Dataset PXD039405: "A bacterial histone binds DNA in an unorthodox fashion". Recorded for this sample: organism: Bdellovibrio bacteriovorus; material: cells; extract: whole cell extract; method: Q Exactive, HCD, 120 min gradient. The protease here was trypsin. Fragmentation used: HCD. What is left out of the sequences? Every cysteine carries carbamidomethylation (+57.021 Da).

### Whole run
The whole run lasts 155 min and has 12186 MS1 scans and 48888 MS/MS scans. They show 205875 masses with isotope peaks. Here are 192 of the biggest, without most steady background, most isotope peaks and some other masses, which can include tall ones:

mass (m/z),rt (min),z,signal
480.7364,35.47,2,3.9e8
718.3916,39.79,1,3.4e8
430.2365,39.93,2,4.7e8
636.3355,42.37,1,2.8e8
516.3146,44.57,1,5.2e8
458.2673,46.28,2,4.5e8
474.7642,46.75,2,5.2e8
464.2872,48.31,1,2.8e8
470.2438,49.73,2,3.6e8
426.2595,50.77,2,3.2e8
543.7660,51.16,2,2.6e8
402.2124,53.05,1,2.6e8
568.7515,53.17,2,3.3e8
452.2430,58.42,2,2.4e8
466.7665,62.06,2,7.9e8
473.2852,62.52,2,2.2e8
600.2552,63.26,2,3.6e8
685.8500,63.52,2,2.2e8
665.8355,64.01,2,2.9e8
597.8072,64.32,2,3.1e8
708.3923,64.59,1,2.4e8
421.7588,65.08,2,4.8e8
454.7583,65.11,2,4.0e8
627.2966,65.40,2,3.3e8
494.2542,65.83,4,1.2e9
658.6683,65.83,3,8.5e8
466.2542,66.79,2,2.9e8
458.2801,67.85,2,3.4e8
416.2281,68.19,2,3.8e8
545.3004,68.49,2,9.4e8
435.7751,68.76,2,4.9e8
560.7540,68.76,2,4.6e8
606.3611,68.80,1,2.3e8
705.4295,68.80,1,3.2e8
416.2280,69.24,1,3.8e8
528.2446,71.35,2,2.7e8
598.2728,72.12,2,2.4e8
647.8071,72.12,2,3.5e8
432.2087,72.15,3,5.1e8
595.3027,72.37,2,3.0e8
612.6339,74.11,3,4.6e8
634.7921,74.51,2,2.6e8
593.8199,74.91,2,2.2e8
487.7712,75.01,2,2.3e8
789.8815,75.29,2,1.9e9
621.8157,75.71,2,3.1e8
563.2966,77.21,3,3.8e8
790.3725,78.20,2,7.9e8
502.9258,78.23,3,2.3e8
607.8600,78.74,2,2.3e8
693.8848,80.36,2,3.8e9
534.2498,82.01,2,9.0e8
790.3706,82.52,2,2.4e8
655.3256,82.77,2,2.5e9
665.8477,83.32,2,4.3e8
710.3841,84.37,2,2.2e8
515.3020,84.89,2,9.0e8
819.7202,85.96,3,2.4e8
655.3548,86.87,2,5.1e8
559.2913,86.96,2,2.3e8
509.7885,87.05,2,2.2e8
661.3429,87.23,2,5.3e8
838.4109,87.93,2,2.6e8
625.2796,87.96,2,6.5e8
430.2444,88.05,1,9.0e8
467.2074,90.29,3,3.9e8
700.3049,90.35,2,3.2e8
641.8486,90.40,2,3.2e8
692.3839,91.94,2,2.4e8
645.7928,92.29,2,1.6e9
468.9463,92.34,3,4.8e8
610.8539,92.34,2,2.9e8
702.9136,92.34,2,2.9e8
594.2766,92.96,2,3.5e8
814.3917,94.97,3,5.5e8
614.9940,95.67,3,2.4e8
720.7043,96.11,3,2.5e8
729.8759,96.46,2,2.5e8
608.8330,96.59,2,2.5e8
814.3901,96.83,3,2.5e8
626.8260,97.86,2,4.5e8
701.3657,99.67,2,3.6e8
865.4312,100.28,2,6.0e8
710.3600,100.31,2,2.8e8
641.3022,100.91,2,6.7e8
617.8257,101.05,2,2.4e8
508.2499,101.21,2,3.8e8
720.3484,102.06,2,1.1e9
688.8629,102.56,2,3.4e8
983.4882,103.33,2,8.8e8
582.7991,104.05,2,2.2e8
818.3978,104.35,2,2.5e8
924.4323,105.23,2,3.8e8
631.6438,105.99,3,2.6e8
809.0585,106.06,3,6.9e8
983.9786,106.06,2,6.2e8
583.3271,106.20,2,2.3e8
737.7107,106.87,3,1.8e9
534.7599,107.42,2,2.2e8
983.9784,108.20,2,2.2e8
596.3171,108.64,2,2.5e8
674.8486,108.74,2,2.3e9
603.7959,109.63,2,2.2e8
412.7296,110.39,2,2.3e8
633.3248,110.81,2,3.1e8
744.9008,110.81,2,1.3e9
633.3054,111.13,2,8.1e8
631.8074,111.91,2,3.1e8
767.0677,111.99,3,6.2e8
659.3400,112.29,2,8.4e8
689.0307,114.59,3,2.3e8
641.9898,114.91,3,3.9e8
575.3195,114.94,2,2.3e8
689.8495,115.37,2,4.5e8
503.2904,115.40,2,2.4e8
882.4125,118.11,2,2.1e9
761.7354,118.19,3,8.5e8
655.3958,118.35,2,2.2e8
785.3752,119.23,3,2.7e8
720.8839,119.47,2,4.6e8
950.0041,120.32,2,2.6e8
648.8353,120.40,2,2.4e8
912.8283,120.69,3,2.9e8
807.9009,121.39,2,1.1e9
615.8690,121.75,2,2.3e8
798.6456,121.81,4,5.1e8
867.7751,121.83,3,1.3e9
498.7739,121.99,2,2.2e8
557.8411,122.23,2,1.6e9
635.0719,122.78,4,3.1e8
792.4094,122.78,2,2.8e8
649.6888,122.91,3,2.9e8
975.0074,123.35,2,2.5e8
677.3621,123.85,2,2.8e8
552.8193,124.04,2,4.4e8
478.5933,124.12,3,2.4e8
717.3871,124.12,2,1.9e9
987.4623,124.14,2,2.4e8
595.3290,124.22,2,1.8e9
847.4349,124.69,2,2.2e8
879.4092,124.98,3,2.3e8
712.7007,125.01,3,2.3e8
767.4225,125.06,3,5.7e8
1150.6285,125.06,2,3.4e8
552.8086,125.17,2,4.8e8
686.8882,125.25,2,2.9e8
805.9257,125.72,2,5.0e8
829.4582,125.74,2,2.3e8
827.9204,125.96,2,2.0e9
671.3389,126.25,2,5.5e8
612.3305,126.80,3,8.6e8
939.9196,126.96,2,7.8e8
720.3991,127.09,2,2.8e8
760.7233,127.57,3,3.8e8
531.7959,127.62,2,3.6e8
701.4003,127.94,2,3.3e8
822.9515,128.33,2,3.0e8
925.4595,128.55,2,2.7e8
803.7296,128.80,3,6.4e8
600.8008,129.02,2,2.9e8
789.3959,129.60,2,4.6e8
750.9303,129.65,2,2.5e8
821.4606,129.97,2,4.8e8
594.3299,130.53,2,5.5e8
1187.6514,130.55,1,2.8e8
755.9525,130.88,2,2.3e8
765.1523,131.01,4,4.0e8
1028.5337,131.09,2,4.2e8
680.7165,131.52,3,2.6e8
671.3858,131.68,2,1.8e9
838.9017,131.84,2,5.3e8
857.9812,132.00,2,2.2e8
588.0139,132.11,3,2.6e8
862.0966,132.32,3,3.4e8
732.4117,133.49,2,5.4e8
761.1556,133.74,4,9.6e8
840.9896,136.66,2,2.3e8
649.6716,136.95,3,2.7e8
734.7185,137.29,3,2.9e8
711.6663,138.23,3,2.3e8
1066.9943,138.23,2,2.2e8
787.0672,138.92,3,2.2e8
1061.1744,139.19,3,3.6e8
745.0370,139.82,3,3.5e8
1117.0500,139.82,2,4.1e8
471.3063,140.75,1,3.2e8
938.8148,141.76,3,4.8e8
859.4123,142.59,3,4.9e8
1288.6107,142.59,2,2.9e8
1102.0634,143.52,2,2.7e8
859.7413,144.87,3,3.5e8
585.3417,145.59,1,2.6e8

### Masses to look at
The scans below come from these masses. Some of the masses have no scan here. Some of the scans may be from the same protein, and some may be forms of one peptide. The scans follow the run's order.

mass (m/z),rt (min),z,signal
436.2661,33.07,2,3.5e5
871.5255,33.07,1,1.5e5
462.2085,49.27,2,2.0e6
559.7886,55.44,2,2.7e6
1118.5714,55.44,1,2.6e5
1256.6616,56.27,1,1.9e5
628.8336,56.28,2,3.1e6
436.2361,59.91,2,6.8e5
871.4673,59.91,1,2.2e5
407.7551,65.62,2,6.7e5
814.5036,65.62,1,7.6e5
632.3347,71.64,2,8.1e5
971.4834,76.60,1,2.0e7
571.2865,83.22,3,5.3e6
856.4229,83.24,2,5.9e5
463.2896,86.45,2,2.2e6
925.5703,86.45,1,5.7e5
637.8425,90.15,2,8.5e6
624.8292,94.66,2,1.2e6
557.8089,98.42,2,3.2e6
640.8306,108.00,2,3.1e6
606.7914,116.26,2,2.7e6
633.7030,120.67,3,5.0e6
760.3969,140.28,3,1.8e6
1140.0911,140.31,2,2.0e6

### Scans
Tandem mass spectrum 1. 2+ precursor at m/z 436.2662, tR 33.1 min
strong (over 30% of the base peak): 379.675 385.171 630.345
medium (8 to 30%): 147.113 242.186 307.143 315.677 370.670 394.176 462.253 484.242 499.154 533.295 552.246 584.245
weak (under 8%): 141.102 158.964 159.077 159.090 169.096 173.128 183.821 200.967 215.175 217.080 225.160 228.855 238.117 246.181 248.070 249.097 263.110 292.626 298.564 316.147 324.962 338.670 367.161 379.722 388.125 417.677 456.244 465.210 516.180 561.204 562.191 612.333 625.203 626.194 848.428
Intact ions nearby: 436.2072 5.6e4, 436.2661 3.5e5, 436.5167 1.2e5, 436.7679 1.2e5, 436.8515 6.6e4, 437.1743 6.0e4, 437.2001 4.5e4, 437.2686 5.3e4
Suggested sequence: LKPASEVK
Confidence: almost certain, 99%
From: Putative disulphide-isomerase (Bd1341, Q6MNB8)
Labelled peaks: 141.102 [internal PA-CO], 147.113 [y(1)], 159.077 [internal AS], 169.096 [internal PA], 217.080 [internal SE], 225.160 [b(2)-NH3], 242.186 [b(2)], 246.181 [y(2)], 315.677 [y(6)²⁺], 379.722 [y(7)²⁺], 385.171 [internal PASE], 462.253 [y(4)], 484.242 [internal PASEV], 533.295 [y(5)], 612.333 [y(6)-H2O], 630.345 [y(6)]

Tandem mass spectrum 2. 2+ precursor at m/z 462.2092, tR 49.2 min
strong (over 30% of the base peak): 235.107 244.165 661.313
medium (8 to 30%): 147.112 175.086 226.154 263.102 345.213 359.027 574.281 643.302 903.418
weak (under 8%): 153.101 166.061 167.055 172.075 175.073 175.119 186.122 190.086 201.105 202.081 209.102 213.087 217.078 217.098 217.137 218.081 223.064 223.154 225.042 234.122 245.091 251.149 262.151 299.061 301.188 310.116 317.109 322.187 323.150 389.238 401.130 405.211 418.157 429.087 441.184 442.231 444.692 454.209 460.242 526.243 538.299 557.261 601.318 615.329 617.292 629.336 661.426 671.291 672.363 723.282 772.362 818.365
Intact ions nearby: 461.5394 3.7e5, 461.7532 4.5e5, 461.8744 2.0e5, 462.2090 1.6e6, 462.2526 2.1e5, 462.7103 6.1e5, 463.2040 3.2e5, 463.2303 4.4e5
Suggested sequence: DFSNDTPK
Confidence: almost certain, 99%
From: Serine esterase, putative (estA, Q6MIF3)
Labelled peaks: 147.112 [y(1)], 202.081 [internal SN], 226.154 [y(2)-H2O], 235.107 [a(2)], 244.165 [y(2)], 245.091 [b(2)-H2O], 263.102 [b(2)], 317.109 [internal SND], 345.213 [y(3)], 418.157 [internal SNDT], 442.231 [y(4)-H2O], 460.242 [y(4)], 557.261 [y(5)-NH3], 574.281 [y(5)], 643.302 [y(6)-H2O], 661.313 [y(6)]

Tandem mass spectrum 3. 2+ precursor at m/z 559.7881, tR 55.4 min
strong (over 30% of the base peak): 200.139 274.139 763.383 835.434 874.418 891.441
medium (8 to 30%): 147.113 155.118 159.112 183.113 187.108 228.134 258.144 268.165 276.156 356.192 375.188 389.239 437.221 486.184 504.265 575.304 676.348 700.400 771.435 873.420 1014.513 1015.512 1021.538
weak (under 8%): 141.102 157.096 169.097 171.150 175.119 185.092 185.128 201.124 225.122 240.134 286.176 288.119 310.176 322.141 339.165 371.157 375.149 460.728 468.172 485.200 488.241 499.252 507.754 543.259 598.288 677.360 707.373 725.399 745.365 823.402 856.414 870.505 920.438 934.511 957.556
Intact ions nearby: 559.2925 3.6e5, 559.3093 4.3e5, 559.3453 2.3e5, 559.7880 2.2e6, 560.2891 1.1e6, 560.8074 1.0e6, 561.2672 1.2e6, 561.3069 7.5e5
Suggested sequence: NLQSTADLEK
Confidence: almost certain, 99%
From: Putative disulphide-isomerase (Bd1341, Q6MNB8)
Labelled peaks: 147.113 [y(1)], 200.139 [a(2)], 228.134 [b(2)], 258.144 [y(2)-H2O], 276.156 [y(2)], 288.119 [internal TAD], 339.165 [b(3)-NH3], 356.192 [b(3)], 375.149 [internal STAD], 389.239 [y(3)], 437.221 [y(8)-H2O²⁺], 504.265 [y(4)], 575.304 [y(5)], 598.288 [b(6)-NH3], 676.348 [y(6)], 745.365 [y(7)-H2O], 763.383 [y(7)], 874.418 [y(8)-NH3], 891.441 [y(8)]

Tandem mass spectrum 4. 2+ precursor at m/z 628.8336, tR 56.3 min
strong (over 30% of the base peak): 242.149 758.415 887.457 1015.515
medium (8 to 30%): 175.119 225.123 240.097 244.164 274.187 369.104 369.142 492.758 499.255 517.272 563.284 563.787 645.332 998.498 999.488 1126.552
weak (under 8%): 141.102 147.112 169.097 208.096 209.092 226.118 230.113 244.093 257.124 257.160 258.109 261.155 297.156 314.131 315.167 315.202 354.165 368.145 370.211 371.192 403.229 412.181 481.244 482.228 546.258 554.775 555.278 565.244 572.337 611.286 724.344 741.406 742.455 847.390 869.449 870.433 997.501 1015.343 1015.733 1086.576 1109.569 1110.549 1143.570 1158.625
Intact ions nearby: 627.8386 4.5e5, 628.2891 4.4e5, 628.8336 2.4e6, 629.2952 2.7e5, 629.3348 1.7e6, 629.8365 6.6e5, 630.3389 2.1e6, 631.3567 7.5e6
Suggested sequence: IQQELQNEVR
Confidence: almost certain, 99%
From: Putative disulphide-isomerase (Bd1341, Q6MNB8)
Labelled peaks: 175.119 [y(1)], 225.123 [b(2)-NH3], 230.113 [internal QE-CO], 240.097 [internal QE-H2O], 242.149 [b(2)], 244.093 [internal NE], 257.124 [internal QQ], 257.160 [y(2)-NH3], 258.109 [internal QE], 274.187 [y(2)], 370.211 [b(3)], 371.192 [internal QEL], 403.229 [y(3)], 481.244 [b(4)-H2O], 482.228 [b(4)-NH3], 499.255 [b(4)], 517.272 [y(4)], 563.284 [y(9)-H2O²⁺], 563.787 [y(9)-H2O²⁺ M+1], 645.332 [y(5)], 758.415 [y(6)], 869.449 [y(7)-H2O], 870.433 [y(7)-NH3], 887.457 [y(7)], 997.501 [y(8)-H2O], 998.498 [y(8)-NH3], 1015.515 [y(8)], 1126.552 [y(9)-NH3], 1143.570 [y(9)]

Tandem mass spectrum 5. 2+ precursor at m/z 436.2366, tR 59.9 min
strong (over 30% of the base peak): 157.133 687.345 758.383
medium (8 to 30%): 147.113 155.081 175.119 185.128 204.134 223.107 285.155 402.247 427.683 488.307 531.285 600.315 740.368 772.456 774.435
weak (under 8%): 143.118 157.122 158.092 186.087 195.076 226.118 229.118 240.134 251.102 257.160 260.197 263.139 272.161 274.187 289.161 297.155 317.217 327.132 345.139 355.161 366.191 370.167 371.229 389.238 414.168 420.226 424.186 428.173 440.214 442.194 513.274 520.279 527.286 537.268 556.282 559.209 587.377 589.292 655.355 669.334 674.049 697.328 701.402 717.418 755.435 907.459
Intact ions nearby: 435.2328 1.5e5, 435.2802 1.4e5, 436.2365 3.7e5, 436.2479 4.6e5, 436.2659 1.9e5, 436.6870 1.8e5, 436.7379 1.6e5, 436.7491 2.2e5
Suggested sequence: LASYYVR
Confidence: almost certain, 99%
From: Putative disulphide-isomerase (Bd1341, Q6MNB8)
Labelled peaks: 157.133 [a(2)], 158.092 [y(1)-NH3], 175.119 [y(1)], 185.128 [b(2)], 223.107 [internal SY-CO], 251.102 [internal SY], 257.160 [y(2)-NH3], 263.139 [internal YV], 272.161 [b(3)], 274.187 [y(2)], 327.132 [internal YY], 414.168 [internal SYY], 420.226 [y(3)-NH3], 600.315 [y(4)], 669.334 [y(5)-H2O], 687.345 [y(5)], 740.368 [y(6)-H2O], 758.383 [y(6)]
Likely co-fragmented peptide: VGQVVELK/2 at m/z 436.27, with 147.113 [y(1)], 260.197 [y(2)], 285.155 [b(3)], 389.238 [y(3)], 488.307 [y(4)], 587.377 [y(5)], 772.456 [y(7)]

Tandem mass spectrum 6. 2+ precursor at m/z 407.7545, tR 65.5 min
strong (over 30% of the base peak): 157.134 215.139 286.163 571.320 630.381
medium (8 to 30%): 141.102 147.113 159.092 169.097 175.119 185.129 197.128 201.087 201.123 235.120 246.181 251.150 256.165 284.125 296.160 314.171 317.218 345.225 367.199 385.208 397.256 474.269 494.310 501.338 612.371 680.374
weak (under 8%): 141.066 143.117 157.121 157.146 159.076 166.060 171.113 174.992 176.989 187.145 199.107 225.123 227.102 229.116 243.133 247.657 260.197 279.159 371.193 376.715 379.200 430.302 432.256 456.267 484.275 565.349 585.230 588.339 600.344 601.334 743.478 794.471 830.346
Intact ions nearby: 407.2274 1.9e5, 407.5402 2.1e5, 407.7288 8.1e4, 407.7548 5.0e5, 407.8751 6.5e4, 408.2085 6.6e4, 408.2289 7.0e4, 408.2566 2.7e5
Suggested sequence: AIEALAVK
Confidence: almost certain, 99%
From: Putative disulphide-isomerase (Bd1341, Q6MNB8)
Labelled peaks: 143.117 [internal AV-CO], 147.113 [y(1)], 157.134 [a(2)], 171.113 [internal AV], 185.129 [b(2)], 201.087 [internal EA], 215.139 [internal IE-CO], 225.123 [internal IE-H2O], 243.133 [internal IE], 246.181 [y(2)], 256.165 [internal ALA], 296.160 [b(3)-H2O], 314.171 [b(3)], 317.218 [y(3)], 367.199 [b(4)-H2O], 385.208 [b(4)], 430.302 [y(4)], 501.338 [y(5)], 612.371 [y(6)-H2O], 630.381 [y(6)]

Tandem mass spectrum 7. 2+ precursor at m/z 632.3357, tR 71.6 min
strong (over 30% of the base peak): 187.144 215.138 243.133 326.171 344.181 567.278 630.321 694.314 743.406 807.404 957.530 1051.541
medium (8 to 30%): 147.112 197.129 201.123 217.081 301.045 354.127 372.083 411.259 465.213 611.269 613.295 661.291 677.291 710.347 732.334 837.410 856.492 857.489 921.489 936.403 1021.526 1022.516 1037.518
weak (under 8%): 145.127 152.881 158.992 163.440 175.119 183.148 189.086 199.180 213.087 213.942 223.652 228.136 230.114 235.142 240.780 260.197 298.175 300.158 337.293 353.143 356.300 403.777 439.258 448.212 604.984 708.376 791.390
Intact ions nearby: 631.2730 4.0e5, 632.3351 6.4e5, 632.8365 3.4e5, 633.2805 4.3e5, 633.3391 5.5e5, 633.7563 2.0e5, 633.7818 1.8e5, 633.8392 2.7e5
Suggested sequence: LETLLTQNGM(+15.99)K
Confidence: almost certain, 99%
From: Serine esterase, putative (estA, Q6MIF3)
Labelled peaks: 147.112 [y(1)], 215.138 [a(2)], 230.114 [internal TQ], 243.133 [b(2)], 326.171 [b(3)-H2O], 344.181 [b(3)], 439.258 [b(4)-H2O], 465.213 [y(4)], 567.278 [y(10)-NH3²⁺], 630.321 [y(6)-CH4SO], 677.291 [y(6)-NH3], 694.314 [y(6)], 743.406 [y(7)-CH4SO], 807.404 [y(7)], 957.530 [y(9)-CH4SO], 1021.526 [y(9)]

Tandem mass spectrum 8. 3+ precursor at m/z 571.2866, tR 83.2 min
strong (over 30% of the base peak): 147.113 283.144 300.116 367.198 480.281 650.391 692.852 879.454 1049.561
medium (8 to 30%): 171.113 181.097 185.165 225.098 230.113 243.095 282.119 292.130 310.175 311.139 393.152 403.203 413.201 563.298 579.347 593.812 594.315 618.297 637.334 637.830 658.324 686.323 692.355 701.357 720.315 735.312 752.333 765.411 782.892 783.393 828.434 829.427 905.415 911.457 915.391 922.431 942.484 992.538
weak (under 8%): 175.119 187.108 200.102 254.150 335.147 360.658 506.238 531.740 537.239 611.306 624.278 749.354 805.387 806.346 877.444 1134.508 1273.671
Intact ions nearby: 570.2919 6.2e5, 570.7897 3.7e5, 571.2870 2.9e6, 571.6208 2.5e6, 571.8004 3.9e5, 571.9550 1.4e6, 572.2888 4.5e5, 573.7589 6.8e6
Suggested sequence: FYQSHGINDAVLGYK
Confidence: almost certain, 99%
From: Serine esterase, putative (estA, Q6MIF3)
Labelled peaks: 147.113 [y(1)], 171.113 [internal GI], 225.098 [internal SH], 282.119 [internal SHG], 283.144 [a(2)], 292.130 [internal YQ], 310.175 [y(2)], 311.139 [b(2)], 360.658 [b(6)²⁺], 367.198 [y(3)], 480.281 [y(4)], 531.740 [b(9)²⁺], 579.347 [y(5)], 593.812 [y(11)²⁺], 594.315 [y(11)²⁺ M+1], 637.334 [y(12)²⁺], 637.830 [y(12)²⁺ M+1], 650.391 [y(6)], 692.355 [y(13)-H2O²⁺], 692.852 [y(13)-NH3²⁺], 701.357 [y(13)²⁺], 720.315 [b(6)], 765.411 [y(7)], 782.892 [y(14)²⁺], 783.393 [y(14)²⁺ M+1], 879.454 [y(8)], 992.538 [y(9)], 1049.561 [y(10)], 1273.671 [y(12)]

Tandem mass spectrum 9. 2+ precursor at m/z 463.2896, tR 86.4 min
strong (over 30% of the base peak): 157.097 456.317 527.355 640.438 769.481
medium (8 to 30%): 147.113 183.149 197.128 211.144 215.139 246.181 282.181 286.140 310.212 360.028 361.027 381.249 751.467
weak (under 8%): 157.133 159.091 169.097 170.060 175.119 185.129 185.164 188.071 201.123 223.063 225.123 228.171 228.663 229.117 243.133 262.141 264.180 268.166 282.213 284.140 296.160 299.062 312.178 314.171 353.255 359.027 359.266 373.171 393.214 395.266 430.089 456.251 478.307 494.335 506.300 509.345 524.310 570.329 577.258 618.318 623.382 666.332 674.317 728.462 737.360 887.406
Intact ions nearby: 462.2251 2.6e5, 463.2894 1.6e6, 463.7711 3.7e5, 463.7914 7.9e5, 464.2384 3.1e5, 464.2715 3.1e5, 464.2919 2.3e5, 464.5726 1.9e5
Suggested sequence: GVEIAPLVK
Confidence: almost certain, 99%
From: Putative disulphide-isomerase (Bd1341, Q6MNB8)
Labelled peaks: 147.113 [y(1)], 157.097 [b(2)], 157.133 [internal IA-CO], 169.097 [internal AP], 183.149 [internal PL-CO], 185.129 [internal IA], 201.123 [internal VE-CO], 211.144 [internal PL], 215.139 [internal EI-CO], 225.123 [internal EI-H2O], 228.171 [y(2)-H2O], 228.663 [y(4)²⁺], 229.117 [internal VE], 243.133 [internal EI], 246.181 [y(2)], 264.180 [y(5)²⁺], 282.181 [internal IAP], 286.140 [b(3)], 296.160 [internal EIA-H2O], 310.212 [internal PLV], 314.171 [internal EIA], 359.266 [y(3)], 381.249 [internal APLV], 395.266 [internal IAPL], 456.317 [y(4)], 527.355 [y(5)], 640.438 [y(6)], 751.467 [y(7)-H2O], 769.481 [y(7)]

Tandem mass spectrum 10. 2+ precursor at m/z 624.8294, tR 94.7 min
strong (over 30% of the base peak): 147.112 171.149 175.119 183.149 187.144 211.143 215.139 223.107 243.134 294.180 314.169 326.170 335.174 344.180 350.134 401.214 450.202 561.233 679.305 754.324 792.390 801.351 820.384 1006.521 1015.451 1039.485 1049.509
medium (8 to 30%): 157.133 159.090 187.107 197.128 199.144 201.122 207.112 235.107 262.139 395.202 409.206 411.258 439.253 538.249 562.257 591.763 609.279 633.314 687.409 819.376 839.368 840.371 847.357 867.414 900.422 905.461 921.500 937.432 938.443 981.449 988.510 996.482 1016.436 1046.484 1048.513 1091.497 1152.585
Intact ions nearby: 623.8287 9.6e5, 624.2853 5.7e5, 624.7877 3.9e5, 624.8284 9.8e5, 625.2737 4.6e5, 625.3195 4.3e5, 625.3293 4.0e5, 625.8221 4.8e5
Against scan 7, the neutral mass is about 15.01 Da lighter. The peaks in common include scan 7's b(2), b(3) and y(1). Shifted by that mass: that scan's y(4) to 450.202, y(6) to 679.305, y(7) to 792.390, y(9) to 1006.521.
Suggested sequence: LETLLTQN(+0.98)GMK
Confidence: almost certain, 99%
From: Serine esterase, putative (estA, Q6MIF3)
Labelled peaks: 147.112 [y(1)], 215.139 [a(2)], 243.134 [b(2)], 326.170 [b(3)-H2O], 335.174 [y(3)], 344.180 [b(3)], 439.253 [b(4)-H2O], 450.202 [y(4)], 561.233 [y(5)-NH3], 679.305 [y(6)], 792.390 [y(7)], 988.510 [y(9)-H2O], 1006.521 [y(9)]

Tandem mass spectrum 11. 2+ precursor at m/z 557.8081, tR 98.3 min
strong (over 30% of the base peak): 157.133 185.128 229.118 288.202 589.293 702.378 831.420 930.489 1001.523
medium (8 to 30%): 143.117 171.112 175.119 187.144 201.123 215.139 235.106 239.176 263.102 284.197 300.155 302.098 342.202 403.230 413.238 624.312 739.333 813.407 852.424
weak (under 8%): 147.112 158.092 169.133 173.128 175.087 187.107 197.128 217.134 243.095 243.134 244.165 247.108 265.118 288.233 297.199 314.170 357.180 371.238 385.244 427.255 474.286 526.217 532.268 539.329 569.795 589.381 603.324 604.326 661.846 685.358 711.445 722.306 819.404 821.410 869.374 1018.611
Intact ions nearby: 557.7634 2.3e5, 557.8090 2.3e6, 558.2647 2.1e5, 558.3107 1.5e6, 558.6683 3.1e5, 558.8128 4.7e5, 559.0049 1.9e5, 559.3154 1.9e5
Suggested sequence: LAVELGEDLR
Confidence: almost certain, 99%
From: Putative disulphide-isomerase (Bd1341, Q6MNB8)
Labelled peaks: 143.117 [internal AV-CO], 157.133 [a(2)], 158.092 [y(1)-NH3], 171.112 [internal AV], 175.119 [y(1)], 185.128 [b(2)], 201.123 [internal VE-CO], 215.139 [internal EL-CO], 229.118 [internal VE], 243.134 [internal EL], 284.197 [b(3)], 288.202 [y(2)], 300.155 [internal AVE], 302.098 [internal GED], 342.202 [internal VEL], 385.244 [a(4)], 403.230 [y(3)], 413.238 [b(4)], 532.268 [y(4)], 589.293 [y(5)], 702.378 [y(6)], 813.407 [y(7)-H2O], 831.420 [y(7)], 930.489 [y(8)], 1001.523 [y(9)]

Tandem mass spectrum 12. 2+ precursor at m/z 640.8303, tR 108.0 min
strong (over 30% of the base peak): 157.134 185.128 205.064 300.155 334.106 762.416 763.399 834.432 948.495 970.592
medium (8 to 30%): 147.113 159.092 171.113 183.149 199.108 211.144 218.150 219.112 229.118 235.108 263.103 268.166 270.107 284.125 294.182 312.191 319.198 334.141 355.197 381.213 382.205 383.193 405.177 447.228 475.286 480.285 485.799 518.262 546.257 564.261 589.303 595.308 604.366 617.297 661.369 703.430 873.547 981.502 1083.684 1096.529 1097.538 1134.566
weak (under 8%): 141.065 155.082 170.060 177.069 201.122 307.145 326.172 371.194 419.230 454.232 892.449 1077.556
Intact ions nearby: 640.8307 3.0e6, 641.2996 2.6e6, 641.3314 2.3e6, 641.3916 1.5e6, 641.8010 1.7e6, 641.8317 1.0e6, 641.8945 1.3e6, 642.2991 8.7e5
Suggested sequence: ALDFAPADVYAK
Confidence: almost certain, 99%
From: Putative disulphide-isomerase (Bd1341, Q6MNB8)
Labelled peaks: 147.113 [y(1)], 157.134 [a(2)], 185.128 [b(2)], 201.122 [y(2)-NH3], 218.150 [y(2)], 284.125 [internal PAD], 300.155 [b(3)], 334.141 [internal DFA], 381.213 [y(3)], 382.205 [y(7)²⁺], 383.193 [internal PADV], 419.230 [a(4)], 447.228 [b(4)], 480.285 [y(4)], 518.262 [b(5)], 546.257 [internal PADVY], 595.308 [y(5)], 617.297 [internal PADVYA], 763.399 [y(7)], 834.432 [y(8)], 981.502 [y(9)], 1096.529 [y(10)], 1097.538 [y(10) M+1]
Likely co-fragmented peptide: M(+15.99)GEWTWGVTAK/2 at m/z 641.30, with 205.064 [b(2)], 319.198 [y(3)], 334.106 [b(3)], 475.286 [y(5)], 661.369 [y(6)], 762.416 [y(7)], 948.495 [y(8)], 1134.566 [y(10)]

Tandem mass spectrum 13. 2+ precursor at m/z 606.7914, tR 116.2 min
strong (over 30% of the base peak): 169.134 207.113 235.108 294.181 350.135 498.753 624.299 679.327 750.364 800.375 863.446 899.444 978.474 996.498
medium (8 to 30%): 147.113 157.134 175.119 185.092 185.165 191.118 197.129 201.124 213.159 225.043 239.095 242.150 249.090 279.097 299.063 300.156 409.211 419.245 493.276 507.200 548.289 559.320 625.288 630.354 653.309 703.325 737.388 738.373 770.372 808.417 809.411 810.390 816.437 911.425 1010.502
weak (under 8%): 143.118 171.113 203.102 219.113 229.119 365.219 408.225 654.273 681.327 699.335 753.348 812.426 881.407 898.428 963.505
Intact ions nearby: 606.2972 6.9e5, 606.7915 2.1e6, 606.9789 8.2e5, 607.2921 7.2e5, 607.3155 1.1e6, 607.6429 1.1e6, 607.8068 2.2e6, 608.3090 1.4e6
Suggested sequence: AYDLAMEMIR
Confidence: almost certain, 99%
From: Serine esterase, putative (estA, Q6MIF3)
Labelled peaks: 175.119 [y(1)], 207.113 [a(2)], 235.108 [b(2)], 300.156 [internal DLA], 350.135 [b(3)], 419.245 [y(3)], 548.289 [y(4)], 679.327 [y(5)], 750.364 [y(6)], 863.446 [y(7)], 978.474 [y(8)]

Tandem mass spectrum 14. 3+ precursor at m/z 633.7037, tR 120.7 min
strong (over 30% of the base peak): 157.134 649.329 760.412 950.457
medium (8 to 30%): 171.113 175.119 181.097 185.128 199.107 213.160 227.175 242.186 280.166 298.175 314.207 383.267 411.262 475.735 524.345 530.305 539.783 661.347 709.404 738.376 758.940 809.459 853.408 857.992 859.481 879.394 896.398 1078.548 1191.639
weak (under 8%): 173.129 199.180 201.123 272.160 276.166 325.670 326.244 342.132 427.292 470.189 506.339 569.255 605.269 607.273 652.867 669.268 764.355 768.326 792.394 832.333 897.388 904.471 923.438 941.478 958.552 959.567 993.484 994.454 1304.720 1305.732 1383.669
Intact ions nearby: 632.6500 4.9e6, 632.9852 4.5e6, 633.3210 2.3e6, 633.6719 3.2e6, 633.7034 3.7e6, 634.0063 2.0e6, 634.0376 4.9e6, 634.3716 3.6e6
Suggested sequence: AIPTVLILKPDGTELYR
Confidence: almost certain, 99%
From: Putative disulphide-isomerase (Bd1341, Q6MNB8)
Labelled peaks: 157.134 [a(2)], 171.113 [internal PT-CO], 173.129 [internal TV-CO], 175.119 [y(1)], 181.097 [internal PT-H2O], 185.128 [b(2)], 199.107 [internal PT], 199.180 [internal LI-CO], 201.123 [internal TV], 213.160 [internal VL], 227.175 [internal LI], 242.186 [internal LK], 280.166 [internal PTV-H2O], 298.175 [internal PTV], 314.207 [internal TVL], 326.244 [internal VLI], 411.262 [internal IPTV], 427.292 [internal TVLI], 475.735 [y(8)²⁺], 524.345 [internal PTVLI], 539.783 [y(9)²⁺], 652.867 [y(11)²⁺], 709.404 [y(12)²⁺], 738.376 [y(6)], 758.940 [y(13)²⁺], 809.459 [y(14)²⁺], 853.408 [y(7)], 857.992 [y(15)²⁺], 950.457 [y(8)], 1078.548 [y(9)], 1191.639 [y(10)], 1304.720 [y(11)], 1305.732 [y(11) M+1]
Likely co-fragmented peptide: IASLSPEDQVVVMQNLR/3 at m/z 633.67, with 272.160 [b(3)], 530.305 [y(4)], 661.347 [y(5)], 760.412 [y(6)], 859.481 [y(7)], 958.552 [y(8)]

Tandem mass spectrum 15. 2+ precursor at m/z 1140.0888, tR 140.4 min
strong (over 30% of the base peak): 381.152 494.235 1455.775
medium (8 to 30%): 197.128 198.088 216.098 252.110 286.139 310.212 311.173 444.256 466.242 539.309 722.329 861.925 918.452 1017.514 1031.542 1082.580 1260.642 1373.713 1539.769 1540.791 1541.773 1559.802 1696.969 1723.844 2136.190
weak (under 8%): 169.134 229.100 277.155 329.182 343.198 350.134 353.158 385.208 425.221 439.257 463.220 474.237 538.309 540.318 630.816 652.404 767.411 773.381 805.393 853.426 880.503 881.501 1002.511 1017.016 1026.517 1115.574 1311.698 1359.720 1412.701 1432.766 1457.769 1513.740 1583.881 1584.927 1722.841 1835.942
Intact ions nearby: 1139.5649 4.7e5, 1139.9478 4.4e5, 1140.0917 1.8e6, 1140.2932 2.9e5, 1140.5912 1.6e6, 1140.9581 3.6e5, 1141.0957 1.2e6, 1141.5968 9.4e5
Suggested sequence: GGHEIPMPVITQIGEYLNTIP
Confidence: almost certain, 99%
From: Serine esterase, putative (estA, Q6MIF3)
Labelled peaks: 169.134 [internal PV-CO], 197.128 [internal PV], 198.088 [internal NT-H2O], 216.098 [internal NT], 229.100 [internal PM], 252.110 [b(3)], 277.155 [internal YL], 310.212 [internal PVI], 311.173 [internal LNT-H2O], 329.182 [internal LNT], 343.198 [internal ITQ], 350.134 [internal GEY], 353.158 [a(4)], 381.152 [b(4)], 425.221 [internal PMPV], 463.220 [internal IGEY], 466.242 [a(5)], 494.235 [b(5)], 538.309 [internal PMPVI], 539.309 [y(5)-H2O], 630.816 [b(12)²⁺], 652.404 [internal PVITQI], 722.329 [b(7)], 853.426 [b(16)-NH3²⁺], 861.925 [b(16)²⁺], 918.452 [b(9)], 1002.511 [y(9)-NH3], 1017.016 [b(19)-H2O²⁺], 1017.514 [b(19)-NH3²⁺], 1031.542 [b(10)], 1082.580 [b(20)²⁺], 1260.642 [b(12)], 1373.713 [b(13)], 1541.773 [b(15)-H2O], 1559.802 [b(15)], 1722.841 [b(16)], 1835.942 [b(17)]

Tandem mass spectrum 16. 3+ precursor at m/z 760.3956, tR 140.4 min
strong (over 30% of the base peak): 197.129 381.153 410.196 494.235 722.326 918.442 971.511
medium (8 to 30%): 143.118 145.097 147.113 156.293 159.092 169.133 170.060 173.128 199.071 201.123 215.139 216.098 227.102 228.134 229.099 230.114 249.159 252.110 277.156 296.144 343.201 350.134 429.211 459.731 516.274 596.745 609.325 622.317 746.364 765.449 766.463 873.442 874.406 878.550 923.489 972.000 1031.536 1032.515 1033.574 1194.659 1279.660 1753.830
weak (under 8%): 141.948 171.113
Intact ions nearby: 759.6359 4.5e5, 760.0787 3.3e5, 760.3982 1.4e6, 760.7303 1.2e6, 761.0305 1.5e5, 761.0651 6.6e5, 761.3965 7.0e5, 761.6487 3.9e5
The same neutral mass as scan 15, at another charge and at about the same time. Shared peaks include that scan's b(3), b(4), b(5), b(7), b(9) and b(10).
Suggested sequence: GGHEIPMPVITQIGEYLNTIP
Confidence: highly likely, 90%
From: Serine esterase, putative (estA, Q6MIF3)
Labelled peaks: 143.118 [internal IG-CO], 169.133 [internal PV-CO], 171.113 [internal IG], 197.129 [internal PV], 215.139 [internal IT], 216.098 [internal NT], 228.134 [internal LN], 229.099 [internal PM], 230.114 [internal TQ], 249.159 [internal YL-CO], 252.110 [b(3)], 277.156 [internal YL], 296.144 [b(6)²⁺], 343.201 [internal ITQ], 350.134 [internal GEY], 381.153 [b(4)], 410.196 [b(8)²⁺], 459.731 [b(9)²⁺], 494.235 [b(5)], 516.274 [b(10)²⁺], 622.317 [b(12)-NH3²⁺], 722.326 [b(7)], 918.442 [b(9)], 1031.536 [b(10)]

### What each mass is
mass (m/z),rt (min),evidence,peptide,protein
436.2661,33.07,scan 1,LKPASEVK,Putative disulphide-isomerase (Q6MNB8)
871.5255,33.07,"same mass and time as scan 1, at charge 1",LKPASEVK,Putative disulphide-isomerase (Q6MNB8)
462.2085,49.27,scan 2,DFSNDTPK,estA
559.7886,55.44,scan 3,NLQSTADLEK,Putative disulphide-isomerase (Q6MNB8)
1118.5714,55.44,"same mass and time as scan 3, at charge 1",NLQSTADLEK,Putative disulphide-isomerase (Q6MNB8)
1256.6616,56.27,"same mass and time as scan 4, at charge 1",IQQELQNEVR,Putative disulphide-isomerase (Q6MNB8)
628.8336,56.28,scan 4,IQQELQNEVR,Putative disulphide-isomerase (Q6MNB8)
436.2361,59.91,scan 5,LASYYVR,Putative disulphide-isomerase (Q6MNB8)
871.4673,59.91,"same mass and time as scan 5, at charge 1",LASYYVR,Putative disulphide-isomerase (Q6MNB8)
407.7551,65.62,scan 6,AIEALAVK,Putative disulphide-isomerase (Q6MNB8)
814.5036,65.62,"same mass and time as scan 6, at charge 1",AIEALAVK,Putative disulphide-isomerase (Q6MNB8)
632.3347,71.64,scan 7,LETLLTQNGM(+15.99)K,estA
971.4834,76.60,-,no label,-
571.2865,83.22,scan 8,FYQSHGINDAVLGYK,estA
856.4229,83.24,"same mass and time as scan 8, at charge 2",FYQSHGINDAVLGYK,estA
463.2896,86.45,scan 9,GVEIAPLVK,Putative disulphide-isomerase (Q6MNB8)
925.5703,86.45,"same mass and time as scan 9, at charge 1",GVEIAPLVK,Putative disulphide-isomerase (Q6MNB8)
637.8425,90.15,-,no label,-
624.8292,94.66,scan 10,LETLLTQN(+0.98)GMK,estA
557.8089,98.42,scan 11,LAVELGEDLR,Putative disulphide-isomerase (Q6MNB8)
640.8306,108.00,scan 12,ALDFAPADVYAK,Putative disulphide-isomerase (Q6MNB8)
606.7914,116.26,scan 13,AYDLAMEMIR,estA
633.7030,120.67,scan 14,AIPTVLILKPDGTELYR,Putative disulphide-isomerase (Q6MNB8)
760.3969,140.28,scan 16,GGHEIPMPVITQIGEYLNTIP,estA
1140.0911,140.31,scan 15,GGHEIPMPVITQIGEYLNTIP,estA

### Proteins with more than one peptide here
- Scans 1, 3, 4, 5, 6, 9, 11, 12 and 14: 9 peptides of Putative disulphide-isomerase (Bd1341, Q6MNB8). These scans cover residues 56-64, 109-116, 213-241, 249-258, 267-274, 419-428, 477-483 and 496-505 of its 557 residues.
- Scans 2, 7, 8, 10, 13, 15 and 16: 5 peptides of Serine esterase, putative (estA, Q6MIF3). These scans cover residues 88-95, 100-109, 169-183, 188-198 and 206-226 of its 226 residues.